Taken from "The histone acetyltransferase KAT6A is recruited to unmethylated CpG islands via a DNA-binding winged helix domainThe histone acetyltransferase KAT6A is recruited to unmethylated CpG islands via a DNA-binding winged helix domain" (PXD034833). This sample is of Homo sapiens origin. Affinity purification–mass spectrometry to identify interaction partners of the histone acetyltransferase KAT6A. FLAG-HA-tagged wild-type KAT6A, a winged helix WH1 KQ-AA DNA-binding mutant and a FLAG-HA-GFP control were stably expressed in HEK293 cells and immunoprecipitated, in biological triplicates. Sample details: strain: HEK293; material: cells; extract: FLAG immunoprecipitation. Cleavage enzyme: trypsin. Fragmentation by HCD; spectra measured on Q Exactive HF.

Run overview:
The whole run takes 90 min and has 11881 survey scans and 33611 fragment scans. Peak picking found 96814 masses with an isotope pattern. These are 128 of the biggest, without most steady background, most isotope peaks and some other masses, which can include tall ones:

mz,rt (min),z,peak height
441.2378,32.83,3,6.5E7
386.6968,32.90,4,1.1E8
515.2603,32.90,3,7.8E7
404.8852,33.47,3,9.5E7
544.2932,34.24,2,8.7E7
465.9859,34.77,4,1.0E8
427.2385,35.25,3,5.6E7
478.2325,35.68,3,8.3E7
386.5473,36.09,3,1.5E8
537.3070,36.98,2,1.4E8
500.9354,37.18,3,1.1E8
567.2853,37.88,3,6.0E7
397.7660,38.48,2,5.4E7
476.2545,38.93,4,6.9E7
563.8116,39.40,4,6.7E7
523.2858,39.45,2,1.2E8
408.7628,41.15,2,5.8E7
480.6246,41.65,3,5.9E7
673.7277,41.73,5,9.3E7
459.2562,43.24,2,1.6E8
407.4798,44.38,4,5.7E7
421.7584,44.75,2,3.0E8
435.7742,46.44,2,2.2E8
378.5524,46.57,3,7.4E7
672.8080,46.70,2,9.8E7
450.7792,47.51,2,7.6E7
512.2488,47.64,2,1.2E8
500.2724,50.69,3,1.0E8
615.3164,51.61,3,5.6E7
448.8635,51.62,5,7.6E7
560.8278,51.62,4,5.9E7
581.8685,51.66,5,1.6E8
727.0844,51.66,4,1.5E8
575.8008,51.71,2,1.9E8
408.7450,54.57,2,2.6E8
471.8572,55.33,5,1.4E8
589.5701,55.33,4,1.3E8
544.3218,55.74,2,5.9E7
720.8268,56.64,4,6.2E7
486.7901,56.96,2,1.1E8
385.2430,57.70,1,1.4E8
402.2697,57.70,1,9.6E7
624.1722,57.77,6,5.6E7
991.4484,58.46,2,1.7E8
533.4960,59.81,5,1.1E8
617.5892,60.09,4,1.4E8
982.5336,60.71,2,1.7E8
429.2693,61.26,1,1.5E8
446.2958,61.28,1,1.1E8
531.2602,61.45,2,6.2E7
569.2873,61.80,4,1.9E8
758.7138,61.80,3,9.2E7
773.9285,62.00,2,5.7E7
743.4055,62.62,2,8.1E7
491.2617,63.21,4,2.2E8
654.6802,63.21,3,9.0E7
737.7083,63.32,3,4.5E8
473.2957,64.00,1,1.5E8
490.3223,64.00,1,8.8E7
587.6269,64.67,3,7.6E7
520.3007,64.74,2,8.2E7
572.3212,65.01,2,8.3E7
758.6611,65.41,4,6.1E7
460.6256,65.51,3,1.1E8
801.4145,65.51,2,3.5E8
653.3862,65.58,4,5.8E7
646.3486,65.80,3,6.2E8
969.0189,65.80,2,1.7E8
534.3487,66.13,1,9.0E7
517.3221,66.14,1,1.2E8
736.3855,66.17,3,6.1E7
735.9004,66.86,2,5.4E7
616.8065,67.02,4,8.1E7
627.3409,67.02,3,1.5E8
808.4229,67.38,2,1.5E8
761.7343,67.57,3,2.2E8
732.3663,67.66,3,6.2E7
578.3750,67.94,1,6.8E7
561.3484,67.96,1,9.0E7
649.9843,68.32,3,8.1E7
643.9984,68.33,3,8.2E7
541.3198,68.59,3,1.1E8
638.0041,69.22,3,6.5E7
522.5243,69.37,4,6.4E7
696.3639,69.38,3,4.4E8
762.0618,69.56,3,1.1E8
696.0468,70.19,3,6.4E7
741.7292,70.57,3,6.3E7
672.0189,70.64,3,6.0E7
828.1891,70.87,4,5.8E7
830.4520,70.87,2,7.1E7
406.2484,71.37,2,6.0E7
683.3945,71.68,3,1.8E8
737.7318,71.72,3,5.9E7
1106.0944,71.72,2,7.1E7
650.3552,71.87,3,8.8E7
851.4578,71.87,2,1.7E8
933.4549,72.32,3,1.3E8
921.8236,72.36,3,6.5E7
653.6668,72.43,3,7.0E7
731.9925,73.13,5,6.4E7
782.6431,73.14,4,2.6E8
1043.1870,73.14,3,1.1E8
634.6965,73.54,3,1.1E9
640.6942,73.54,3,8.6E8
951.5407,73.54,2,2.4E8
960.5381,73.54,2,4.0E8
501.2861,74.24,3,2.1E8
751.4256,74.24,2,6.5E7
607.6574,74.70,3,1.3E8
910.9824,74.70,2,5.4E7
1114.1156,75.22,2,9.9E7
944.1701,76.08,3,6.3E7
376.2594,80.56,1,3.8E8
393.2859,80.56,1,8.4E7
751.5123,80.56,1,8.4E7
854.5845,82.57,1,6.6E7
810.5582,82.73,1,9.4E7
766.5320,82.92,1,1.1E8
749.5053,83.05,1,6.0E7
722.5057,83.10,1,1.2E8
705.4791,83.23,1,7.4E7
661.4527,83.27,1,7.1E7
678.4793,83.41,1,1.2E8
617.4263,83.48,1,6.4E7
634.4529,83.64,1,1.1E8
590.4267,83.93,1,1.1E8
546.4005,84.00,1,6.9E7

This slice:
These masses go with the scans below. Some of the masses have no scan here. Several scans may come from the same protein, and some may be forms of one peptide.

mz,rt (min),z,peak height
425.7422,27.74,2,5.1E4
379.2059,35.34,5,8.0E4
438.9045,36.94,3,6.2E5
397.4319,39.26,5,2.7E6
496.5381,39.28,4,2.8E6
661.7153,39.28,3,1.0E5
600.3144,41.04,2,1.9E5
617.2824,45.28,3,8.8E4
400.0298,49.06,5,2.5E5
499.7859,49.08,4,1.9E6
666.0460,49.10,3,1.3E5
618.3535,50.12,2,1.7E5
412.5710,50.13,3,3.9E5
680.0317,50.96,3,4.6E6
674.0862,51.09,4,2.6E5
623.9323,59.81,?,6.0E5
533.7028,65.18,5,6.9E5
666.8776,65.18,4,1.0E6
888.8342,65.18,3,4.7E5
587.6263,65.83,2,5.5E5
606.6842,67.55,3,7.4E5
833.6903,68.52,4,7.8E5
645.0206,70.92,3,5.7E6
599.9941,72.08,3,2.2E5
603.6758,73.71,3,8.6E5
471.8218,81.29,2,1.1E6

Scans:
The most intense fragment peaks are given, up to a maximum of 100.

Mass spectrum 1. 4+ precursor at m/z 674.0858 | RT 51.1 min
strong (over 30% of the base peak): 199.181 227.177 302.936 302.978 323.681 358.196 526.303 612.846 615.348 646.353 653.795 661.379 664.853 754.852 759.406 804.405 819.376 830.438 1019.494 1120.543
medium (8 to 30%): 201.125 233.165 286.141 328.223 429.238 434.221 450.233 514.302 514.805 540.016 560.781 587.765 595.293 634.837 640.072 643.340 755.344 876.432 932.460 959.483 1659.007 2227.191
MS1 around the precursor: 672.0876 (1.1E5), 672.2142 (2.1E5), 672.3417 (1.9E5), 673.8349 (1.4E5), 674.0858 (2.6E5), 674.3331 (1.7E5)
Assignment: LFHKDLTSLETTSEMEAGSPENKK with an M+1 precursor, 90%
From: Terminal uridylyltransferase 7 (TUT7, Q5VYS8)
Fragment matches:
  233.165 a2
  429.238 b11^3
  526.303 b4
  615.348 y5
  634.837 b11-NH3^2
  643.340 b11^2
  653.795 y12^2
  754.852 y14^2
  759.406 y7
  819.376 y15^2
  830.438 y8
  959.483 y9

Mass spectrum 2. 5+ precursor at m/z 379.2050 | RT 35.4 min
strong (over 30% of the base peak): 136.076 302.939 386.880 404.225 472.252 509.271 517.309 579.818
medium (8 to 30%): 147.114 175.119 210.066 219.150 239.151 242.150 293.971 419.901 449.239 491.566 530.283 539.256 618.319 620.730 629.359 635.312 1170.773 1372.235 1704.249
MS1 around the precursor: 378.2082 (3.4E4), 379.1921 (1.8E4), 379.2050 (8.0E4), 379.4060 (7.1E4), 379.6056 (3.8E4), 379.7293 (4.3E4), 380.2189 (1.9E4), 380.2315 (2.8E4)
Assignment: VRTDYVVRPSTGEEKR, 90%
From: Nuclear factor related to kappa-B-binding protein (NFRKB, Q6P4R8)
Fragment matches:
  136.076 imm. Y
  175.119 y1
  239.151 b2-NH3
  386.880 y10^3
  419.901 y11^3
  472.252 b4
  530.283 y9^2
  579.818 y10^2
  618.319 y5
  629.359 y11^2
  635.312 b5

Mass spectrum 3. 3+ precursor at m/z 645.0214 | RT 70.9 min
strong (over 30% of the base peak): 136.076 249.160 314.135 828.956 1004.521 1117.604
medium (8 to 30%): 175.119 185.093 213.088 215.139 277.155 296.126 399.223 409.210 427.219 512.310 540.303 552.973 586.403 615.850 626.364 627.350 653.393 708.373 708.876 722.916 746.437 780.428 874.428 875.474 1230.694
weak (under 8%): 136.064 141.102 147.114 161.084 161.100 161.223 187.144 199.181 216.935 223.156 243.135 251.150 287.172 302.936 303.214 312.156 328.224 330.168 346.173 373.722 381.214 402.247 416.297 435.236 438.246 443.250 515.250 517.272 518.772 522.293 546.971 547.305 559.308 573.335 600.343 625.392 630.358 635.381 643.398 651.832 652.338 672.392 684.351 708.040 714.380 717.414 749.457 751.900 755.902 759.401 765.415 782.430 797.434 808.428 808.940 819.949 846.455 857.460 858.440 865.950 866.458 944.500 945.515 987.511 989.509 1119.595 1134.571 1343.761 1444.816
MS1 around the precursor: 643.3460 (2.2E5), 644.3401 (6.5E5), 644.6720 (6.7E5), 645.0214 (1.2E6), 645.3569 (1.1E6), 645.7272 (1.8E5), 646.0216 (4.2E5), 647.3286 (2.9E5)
Assignment: YLPDTLLLEEC(+57.02)GLLRK, 99%
From: Catechol O-methyltransferase (COMT, P21964)
Fragment matches:
  136.076 imm. Y
  147.114 y1
  185.093 internal-PD-CO
  187.144 internal-TL-CO
  213.088 internal-PD
  215.139 internal-TL
  243.135 internal-LE
  249.160 a2
  277.155 b2
  296.126 internal-PDT-H2O
  303.214 y2
  312.156 internal-DTL-H2O
  314.135 internal-PDT
  328.224 internal-TLL
  330.168 internal-DTL
  373.722 y6^2
  416.297 y3
  427.219 internal-LPDT
  438.246 y7^2
  443.250 internal-DTLL
  540.303 internal-PDTLL
  552.973 y14^3
  559.308 y9^2
  586.403 y5
  615.850 y10^2
  653.393 internal-PDTLLL
  672.392 y11^2
  722.916 y12^2
  746.437 y6
  780.428 y13^2
  819.949 y14-H2O^2
  828.956 y14^2
  857.460 y7-H2O
  875.474 y7
  1004.521 y8
  1117.604 y9
  1230.694 y10
  1343.761 y11
  1444.816 y12

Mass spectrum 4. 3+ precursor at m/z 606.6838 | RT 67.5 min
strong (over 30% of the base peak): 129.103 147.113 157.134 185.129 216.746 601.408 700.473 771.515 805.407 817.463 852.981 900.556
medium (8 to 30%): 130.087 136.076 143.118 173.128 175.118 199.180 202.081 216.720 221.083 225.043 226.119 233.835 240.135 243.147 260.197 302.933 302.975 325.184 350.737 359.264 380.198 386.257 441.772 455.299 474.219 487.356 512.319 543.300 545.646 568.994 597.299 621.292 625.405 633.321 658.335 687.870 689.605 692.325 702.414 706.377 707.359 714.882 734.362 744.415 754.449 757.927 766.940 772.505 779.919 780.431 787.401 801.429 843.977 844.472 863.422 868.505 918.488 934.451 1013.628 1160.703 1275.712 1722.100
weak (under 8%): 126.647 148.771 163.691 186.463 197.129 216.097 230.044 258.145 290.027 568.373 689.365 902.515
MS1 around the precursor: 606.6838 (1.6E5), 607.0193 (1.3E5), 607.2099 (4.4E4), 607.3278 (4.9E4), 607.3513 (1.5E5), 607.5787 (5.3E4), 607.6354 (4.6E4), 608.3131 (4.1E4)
Assignment: IATEKDFLEAVNKVIK, 99%
From: 26S proteasome regulatory subunit 7 (PSMC2, P35998)
Fragment matches:
  129.103 y1-H2O
  130.087 y1-NH3
  147.113 y1
  157.134 a2
  185.129 b2
  240.135 internal-EK-H2O
  243.147 internal-NK
  258.145 internal-EK
  260.197 y2
  350.737 y6^2
  359.264 y3
  386.257 y7^2
  441.772 y8-H2O^2
  455.299 internal-NKVI
  474.219 internal-TEKD
  487.356 y4
  601.408 y5
  658.335 b6
  700.473 y6
  702.414 y12^2
  757.927 y13-H2O^2
  766.940 y13^2
  771.515 y7
  779.919 b14^2
  787.401 b7-H2O
  805.407 b7
  817.463 y14^2
  843.977 y15-H2O^2
  844.472 y15-NH3^2
  852.981 y15^2
  900.556 y8
  918.488 b8
  1013.628 y9
  1160.703 y10
  1275.712 y11

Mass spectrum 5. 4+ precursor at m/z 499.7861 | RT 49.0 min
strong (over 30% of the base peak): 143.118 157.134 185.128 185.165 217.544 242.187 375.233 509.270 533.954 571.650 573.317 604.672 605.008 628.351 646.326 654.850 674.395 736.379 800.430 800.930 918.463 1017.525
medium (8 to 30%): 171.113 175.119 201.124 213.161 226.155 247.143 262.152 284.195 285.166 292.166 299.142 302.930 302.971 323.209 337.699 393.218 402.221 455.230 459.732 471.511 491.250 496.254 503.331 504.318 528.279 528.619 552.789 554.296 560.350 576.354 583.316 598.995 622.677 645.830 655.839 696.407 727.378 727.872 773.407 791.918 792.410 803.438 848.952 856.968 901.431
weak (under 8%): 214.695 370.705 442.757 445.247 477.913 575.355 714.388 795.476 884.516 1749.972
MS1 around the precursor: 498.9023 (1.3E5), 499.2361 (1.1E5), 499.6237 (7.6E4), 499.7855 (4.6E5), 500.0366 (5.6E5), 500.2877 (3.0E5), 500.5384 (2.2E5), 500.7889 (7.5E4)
Assignment: LAVLKYYKVDENGKISR, 99%
From: Ubiquitin-ribosomal protein eS31 fusion protein (RPS27A, P62979)
Fragment matches:
  143.118 internal-AV-CO
  157.134 a2
  171.113 internal-AV
  175.119 y1
  185.128 b2
  185.165 internal-VL-CO
  201.124 internal-IS
  213.161 internal-VL
  242.187 internal-LK
  262.152 y2
  284.195 b3
  292.166 internal-KY
  337.699 y6^2
  375.233 y3
  393.218 y7-H2O^2
  402.221 y7^2
  455.230 internal-KYY
  459.732 y8^2
  471.511 y16^4
  491.250 y12^3
  503.331 y4
  504.318 internal-VLKY
  509.270 y9^2
  533.954 y13^3
  554.296 internal-YYKV
  560.350 y5
  571.650 y14^3
  573.317 y10^2
  604.672 y15^3
  605.008 y15^3 iso1
  628.351 y16^3
  654.850 y11^2
  674.395 y6
  727.378 y12-H2O^2
  727.872 y12-NH3^2
  736.379 y12^2
  791.918 y13-NH3^2
  800.430 y13^2
  800.930 y13^2 iso1
  803.438 y7
  856.968 y14^2
  901.431 y8-NH3
  918.463 y8
  1017.525 y9

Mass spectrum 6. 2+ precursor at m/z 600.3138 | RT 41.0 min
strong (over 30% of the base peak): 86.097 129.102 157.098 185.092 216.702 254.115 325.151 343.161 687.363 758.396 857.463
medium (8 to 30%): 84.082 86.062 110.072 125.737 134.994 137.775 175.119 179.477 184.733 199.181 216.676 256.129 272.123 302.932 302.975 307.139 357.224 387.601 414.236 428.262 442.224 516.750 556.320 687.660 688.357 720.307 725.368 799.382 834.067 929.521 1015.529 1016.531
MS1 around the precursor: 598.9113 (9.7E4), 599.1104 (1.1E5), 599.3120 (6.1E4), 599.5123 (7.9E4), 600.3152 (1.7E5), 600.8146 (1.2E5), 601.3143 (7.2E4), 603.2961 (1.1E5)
Assignment: SPASLKAHTC(+57.02)K, 90%
From: Serine/threonine-protein kinase Nek4 (NEK4, P51957)
Fragment matches:
  84.082 imm. K-NH3
  86.097 imm. L/I
  110.072 imm. H
  129.102 y1-H2O
  157.098 a2
  185.092 b2
  256.129 b3
  307.139 y2
  325.151 b4-H2O
  343.161 b4
  857.463 y7
  1015.529 y9
  1016.531 y9 iso1

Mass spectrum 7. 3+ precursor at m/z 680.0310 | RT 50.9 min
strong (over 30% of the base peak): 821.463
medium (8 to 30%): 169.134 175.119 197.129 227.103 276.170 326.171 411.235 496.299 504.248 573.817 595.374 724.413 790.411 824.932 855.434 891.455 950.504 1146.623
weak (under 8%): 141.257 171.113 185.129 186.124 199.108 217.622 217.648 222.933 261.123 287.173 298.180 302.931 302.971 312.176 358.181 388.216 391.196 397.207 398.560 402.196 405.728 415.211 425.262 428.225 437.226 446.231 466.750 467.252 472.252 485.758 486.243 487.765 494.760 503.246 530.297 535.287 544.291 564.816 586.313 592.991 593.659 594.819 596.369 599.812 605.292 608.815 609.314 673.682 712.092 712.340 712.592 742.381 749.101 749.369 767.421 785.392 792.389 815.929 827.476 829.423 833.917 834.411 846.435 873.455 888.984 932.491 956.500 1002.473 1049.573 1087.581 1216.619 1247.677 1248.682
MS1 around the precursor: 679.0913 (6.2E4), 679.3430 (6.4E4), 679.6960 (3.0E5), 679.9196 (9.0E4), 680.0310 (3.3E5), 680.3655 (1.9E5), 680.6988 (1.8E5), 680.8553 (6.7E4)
Assignment: none found

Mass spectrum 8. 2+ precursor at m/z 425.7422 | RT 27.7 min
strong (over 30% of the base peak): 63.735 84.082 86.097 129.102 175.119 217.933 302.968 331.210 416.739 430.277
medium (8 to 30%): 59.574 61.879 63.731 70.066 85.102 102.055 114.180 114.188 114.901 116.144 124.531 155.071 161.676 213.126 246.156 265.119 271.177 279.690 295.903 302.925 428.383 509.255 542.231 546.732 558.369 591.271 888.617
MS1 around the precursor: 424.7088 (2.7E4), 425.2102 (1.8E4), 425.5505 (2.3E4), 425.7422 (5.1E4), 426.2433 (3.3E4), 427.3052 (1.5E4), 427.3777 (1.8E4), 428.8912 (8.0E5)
Assignment: not identified

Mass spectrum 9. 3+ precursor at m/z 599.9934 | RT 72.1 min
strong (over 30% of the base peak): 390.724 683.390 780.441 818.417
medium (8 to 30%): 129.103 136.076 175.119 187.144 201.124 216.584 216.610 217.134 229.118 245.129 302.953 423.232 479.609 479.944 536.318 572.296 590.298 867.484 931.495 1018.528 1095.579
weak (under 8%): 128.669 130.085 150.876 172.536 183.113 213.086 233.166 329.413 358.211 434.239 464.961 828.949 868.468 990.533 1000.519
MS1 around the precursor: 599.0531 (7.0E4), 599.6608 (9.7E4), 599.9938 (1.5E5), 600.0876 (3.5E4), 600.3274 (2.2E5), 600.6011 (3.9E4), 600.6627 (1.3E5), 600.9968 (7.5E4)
Assignment: GRFQTIDLSPFLFTR, 99%
From: FAD-dependent oxidoreductase domain-containing protein 1 (FOXRED1, Q96CU9)
Fragment matches:
  175.119 y1
  183.113 internal-LS-H2O
  201.124 internal-LS
  229.118 internal-ID
  245.129 b4^2
  358.211 internal-PFL
  390.724 y6^2
  423.232 y3
  434.239 y7^2
  536.318 y4
  572.296 b5-H2O
  590.298 b5
  683.390 y5
  780.441 y6
  818.417 b7
  867.484 y7
  931.495 b8
  990.533 a9
  1000.519 b9-H2O
  1018.528 b9
  1095.579 y9

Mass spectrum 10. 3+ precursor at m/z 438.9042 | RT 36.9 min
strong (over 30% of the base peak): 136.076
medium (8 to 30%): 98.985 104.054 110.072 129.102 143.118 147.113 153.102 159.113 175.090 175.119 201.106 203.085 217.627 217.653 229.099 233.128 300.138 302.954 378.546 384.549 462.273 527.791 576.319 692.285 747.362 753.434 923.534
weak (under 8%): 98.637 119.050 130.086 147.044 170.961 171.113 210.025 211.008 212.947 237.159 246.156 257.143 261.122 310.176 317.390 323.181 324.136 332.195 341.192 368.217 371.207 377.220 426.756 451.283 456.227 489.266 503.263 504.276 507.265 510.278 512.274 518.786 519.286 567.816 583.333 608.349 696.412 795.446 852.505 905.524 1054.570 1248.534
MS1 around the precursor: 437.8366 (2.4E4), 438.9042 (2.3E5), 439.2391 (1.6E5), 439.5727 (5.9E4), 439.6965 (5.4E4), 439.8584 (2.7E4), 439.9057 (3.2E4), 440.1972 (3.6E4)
Assignment: YPMAVGLNKGHK, 99%
From: Large ribosomal subunit protein eL36 (RPL36, Q9Y3U8)
Fragment matches:
  104.054 imm. M
  110.072 imm. H
  129.102 y1-H2O
  130.086 y1-NH3
  136.076 imm. Y
  143.118 internal-AV-CO
  147.113 y1
  171.113 internal-AV
  175.090 internal-MA-CO
  201.106 internal-PM-CO
  203.085 internal-MA
  229.099 internal-PM
  233.128 a2
  261.122 b2
  300.138 internal-PMA
  323.181 y3-H2O
  341.192 y3
  377.220 y7^2
  384.549 y11^3
  426.756 y8^2
  456.227 internal-PMAVG
  462.273 y9^2
  507.265 b10-H2O^2
  519.286 y10-NH3^2
  527.791 y10^2
  576.319 y11^2
  583.333 y5
  696.412 y6
  753.434 y7
  852.505 y8
  923.534 y9
  1054.570 y10

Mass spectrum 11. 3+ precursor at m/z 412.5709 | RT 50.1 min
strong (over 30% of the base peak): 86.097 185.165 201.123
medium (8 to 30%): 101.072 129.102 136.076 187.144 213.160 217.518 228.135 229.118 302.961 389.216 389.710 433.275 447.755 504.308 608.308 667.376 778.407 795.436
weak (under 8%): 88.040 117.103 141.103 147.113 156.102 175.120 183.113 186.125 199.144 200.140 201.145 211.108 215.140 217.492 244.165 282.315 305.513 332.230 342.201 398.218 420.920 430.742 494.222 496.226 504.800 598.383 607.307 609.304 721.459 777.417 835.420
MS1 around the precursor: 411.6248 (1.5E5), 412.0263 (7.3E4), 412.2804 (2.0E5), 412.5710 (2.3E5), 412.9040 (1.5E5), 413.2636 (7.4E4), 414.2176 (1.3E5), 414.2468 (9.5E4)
Assignment: DLLVQYATGKK, 99%
From: Protein SDA1 homolog (SDAD1, Q9NVU7)
Fragment matches:
  86.097 imm. L/I
  88.040 a1
  101.072 imm. Q
  129.102 y1-H2O
  136.076 imm. Y
  147.113 y1
  185.165 internal-LV-CO
  186.125 internal-GK
  200.140 internal-VQ-CO
  201.123 a2
  211.108 b2-H2O
  213.160 internal-LV
  228.135 internal-VQ
  229.118 b2
  332.230 y3
  342.201 b3
  389.216 y7-H2O^2
  389.710 y7-NH3^2
  398.218 y7^2
  433.275 y4
  447.755 y8^2
  504.308 y5
  667.376 y6
  777.417 y7-H2O
  778.407 y7-NH3
  795.436 y7

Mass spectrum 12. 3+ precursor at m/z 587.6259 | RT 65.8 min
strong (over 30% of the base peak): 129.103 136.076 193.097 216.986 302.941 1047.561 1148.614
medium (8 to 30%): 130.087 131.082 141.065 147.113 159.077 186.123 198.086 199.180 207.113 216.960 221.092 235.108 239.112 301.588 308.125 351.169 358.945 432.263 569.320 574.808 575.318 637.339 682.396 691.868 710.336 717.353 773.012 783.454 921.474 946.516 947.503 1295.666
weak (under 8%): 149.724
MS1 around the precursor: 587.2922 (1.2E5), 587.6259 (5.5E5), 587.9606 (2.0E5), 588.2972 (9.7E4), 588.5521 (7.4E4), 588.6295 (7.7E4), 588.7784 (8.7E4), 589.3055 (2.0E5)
Assignment: unassigned

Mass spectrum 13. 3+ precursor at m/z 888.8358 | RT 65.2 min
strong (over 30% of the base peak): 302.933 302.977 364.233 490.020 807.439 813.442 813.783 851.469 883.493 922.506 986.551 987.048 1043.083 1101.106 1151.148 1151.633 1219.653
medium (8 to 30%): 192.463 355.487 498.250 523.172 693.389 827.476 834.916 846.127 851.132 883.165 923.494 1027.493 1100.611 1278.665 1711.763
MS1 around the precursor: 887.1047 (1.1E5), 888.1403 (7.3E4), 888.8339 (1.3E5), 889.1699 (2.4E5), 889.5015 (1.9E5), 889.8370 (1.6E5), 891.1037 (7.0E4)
Assignment: IIHTDIKPENILLSVNEQYIRR, 90%
From: SRSF protein kinase 1 (SRPK1, Q96SB4)
Fragment matches:
  364.233 b3
  693.389 b6
  813.442 y20^3
  813.783 y20^3 iso1
  851.132 y21^3
  851.469 y21^3 iso1
  883.165 precursor-NH3^3
  883.493 precursor-NH3^3 iso1
  922.506 y15^2
  986.551 y16^2
  987.048 y16^2 iso1
  1043.083 y17^2
  1100.611 y18^2
  1101.106 y18^2 iso1
  1151.148 y19^2
  1219.653 y20^2

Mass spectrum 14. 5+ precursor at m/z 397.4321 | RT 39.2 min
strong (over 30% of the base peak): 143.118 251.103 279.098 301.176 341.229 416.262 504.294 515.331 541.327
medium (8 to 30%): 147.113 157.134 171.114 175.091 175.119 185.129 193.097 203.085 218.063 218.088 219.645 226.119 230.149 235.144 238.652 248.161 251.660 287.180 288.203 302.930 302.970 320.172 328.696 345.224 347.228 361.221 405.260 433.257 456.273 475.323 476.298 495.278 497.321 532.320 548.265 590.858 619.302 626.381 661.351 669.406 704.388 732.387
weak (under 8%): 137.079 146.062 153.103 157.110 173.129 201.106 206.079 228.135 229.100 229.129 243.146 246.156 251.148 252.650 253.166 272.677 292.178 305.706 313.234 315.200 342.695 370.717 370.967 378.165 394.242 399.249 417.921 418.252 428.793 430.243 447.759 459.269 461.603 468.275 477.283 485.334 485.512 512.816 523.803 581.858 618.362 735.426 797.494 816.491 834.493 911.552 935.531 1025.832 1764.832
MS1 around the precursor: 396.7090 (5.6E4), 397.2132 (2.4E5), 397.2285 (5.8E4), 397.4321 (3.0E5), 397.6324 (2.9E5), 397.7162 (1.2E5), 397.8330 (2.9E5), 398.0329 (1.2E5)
Assignment: ALRYPMAVGLNKGHKVTK, 99%
From: Large ribosomal subunit protein eL36 (RPL36, Q9Y3U8)
Fragment matches:
  147.113 y1
  157.134 a2
  185.129 b2
  228.135 internal-AVG
  230.149 y2-H2O
  248.161 y2
  252.650 b4^2
  301.176 b5^2
  313.234 a3
  341.229 b3
  347.228 y3
  361.221 y10^3
  394.242 y11^3
  399.249 y7^2
  417.921 y12^3
  418.252 y12^3 iso1
  433.257 internal-LRY
  447.759 y8-NH3^2
  456.273 y8^2
  461.603 y13^3
  475.323 y4
  476.298 a4
  504.294 b4
  512.816 y9^2
  532.320 y10-H2O^2
  541.327 y10^2
  548.265 internal-RYPM
  581.858 y11-H2O^2
  590.858 y11^2
  626.381 y12^2
  669.406 y6
  704.388 a6
  732.387 b6
  797.494 y7
  911.552 y8

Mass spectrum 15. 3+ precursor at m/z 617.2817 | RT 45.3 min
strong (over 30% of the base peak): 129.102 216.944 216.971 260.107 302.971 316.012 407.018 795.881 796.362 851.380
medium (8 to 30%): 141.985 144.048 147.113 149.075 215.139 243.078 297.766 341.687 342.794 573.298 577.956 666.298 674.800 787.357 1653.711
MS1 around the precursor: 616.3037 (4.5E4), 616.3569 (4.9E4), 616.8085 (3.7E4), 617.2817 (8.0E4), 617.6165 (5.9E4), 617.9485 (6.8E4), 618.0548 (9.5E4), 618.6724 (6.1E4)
Assignment: MQEIEEMEKESGPGQK, 90%
From: SRSF protein kinase 1 (SRPK1, Q96SB4)
Fragment matches:
  129.102 y1-H2O
  147.113 y1
  243.078 b2-NH3
  260.107 b2
  573.298 y6
  666.298 y12-NH3^2
  674.800 y12^2
  787.357 y14-NH3^2
  795.881 y14^2
  851.380 y15-NH3^2

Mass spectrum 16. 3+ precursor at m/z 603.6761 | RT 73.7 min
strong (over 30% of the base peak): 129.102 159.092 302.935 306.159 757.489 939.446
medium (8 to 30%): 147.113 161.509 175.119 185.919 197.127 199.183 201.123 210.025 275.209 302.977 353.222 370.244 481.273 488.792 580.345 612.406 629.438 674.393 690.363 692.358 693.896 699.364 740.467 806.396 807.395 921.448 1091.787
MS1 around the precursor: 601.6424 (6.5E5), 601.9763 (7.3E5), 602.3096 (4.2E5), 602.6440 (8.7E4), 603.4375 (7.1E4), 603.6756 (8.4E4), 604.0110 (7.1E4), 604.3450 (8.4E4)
Assignment: (-17.03)-QIKQVEDDIQQLLKK, 99%
From: 26S proteasome regulatory subunit 7 (PSMC2, P35998)
Fragment matches:
  129.102 y1-H2O
  147.113 y1
  197.127 a2
  275.209 y2
  353.222 b3
  370.244 internal-IKQ
  481.273 b4
  580.345 b5
  612.406 y5-NH3
  629.438 y5
  692.358 b6-NH3
  740.467 y6-NH3
  757.489 y6
  806.396 b7-H2O
  807.395 b7-NH3
  921.448 b8-H2O
  939.446 b8

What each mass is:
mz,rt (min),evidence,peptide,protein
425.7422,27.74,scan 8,unlabelled,-
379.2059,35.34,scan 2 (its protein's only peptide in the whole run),VRTDYVVRPSTGEEKR,NFRKB (rests on one peptide)
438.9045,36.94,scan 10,YPMAVGLNKGHK,RPL36
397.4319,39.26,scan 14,ALRYPMAVGLNKGHKVTK,RPL36
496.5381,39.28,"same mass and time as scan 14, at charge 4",ALRYPMAVGLNKGHKVTK,RPL36
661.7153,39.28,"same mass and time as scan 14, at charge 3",ALRYPMAVGLNKGHKVTK,RPL36
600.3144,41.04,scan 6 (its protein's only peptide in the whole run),SPASLKAHTC(+57.02)K,NEK4 (rests on one peptide)
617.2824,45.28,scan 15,MQEIEEMEKESGPGQK,SRPK1
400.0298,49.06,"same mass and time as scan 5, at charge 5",LAVLKYYKVDENGKISR,RPS27A
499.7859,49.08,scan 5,LAVLKYYKVDENGKISR,RPS27A
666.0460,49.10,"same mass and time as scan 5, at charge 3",LAVLKYYKVDENGKISR,RPS27A
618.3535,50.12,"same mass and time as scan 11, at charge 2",DLLVQYATGKK,SDAD1
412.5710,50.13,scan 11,DLLVQYATGKK,SDAD1
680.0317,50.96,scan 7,unlabelled,-
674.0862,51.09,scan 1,LFHKDLTSLETTSEMEAGSPENKK with an M+1 precursor,TUT7
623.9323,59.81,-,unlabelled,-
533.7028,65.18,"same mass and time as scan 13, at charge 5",IIHTDIKPENILLSVNEQYIRR,SRPK1
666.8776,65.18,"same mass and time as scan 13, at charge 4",IIHTDIKPENILLSVNEQYIRR,SRPK1
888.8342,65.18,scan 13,IIHTDIKPENILLSVNEQYIRR,SRPK1
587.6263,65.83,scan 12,unlabelled,-
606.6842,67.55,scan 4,IATEKDFLEAVNKVIK,PSMC2
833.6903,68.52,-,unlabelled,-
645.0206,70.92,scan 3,YLPDTLLLEEC(+57.02)GLLRK,COMT
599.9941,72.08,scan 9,GRFQTIDLSPFLFTR,FOXRED1
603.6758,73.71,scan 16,(-17.03)-QIKQVEDDIQQLLKK,PSMC2
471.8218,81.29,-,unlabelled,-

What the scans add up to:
- Scans 4 and 16: 2 peptides of 26S proteasome regulatory subunit 7 (PSMC2, P35998). These scans cover residues 44-58 and 403-418 of its 433 residues.
- Scans 10 and 14: 2 peptides of Large ribosomal subunit protein eL36 (RPL36, Q9Y3U8). These scans cover residues 2-19 of its 105 residues.
- Scans 13 and 15: 2 peptides of SRSF protein kinase 1 (SRPK1, Q96SB4). These scans cover residues 209-230 and 286-301 of its 655 residues.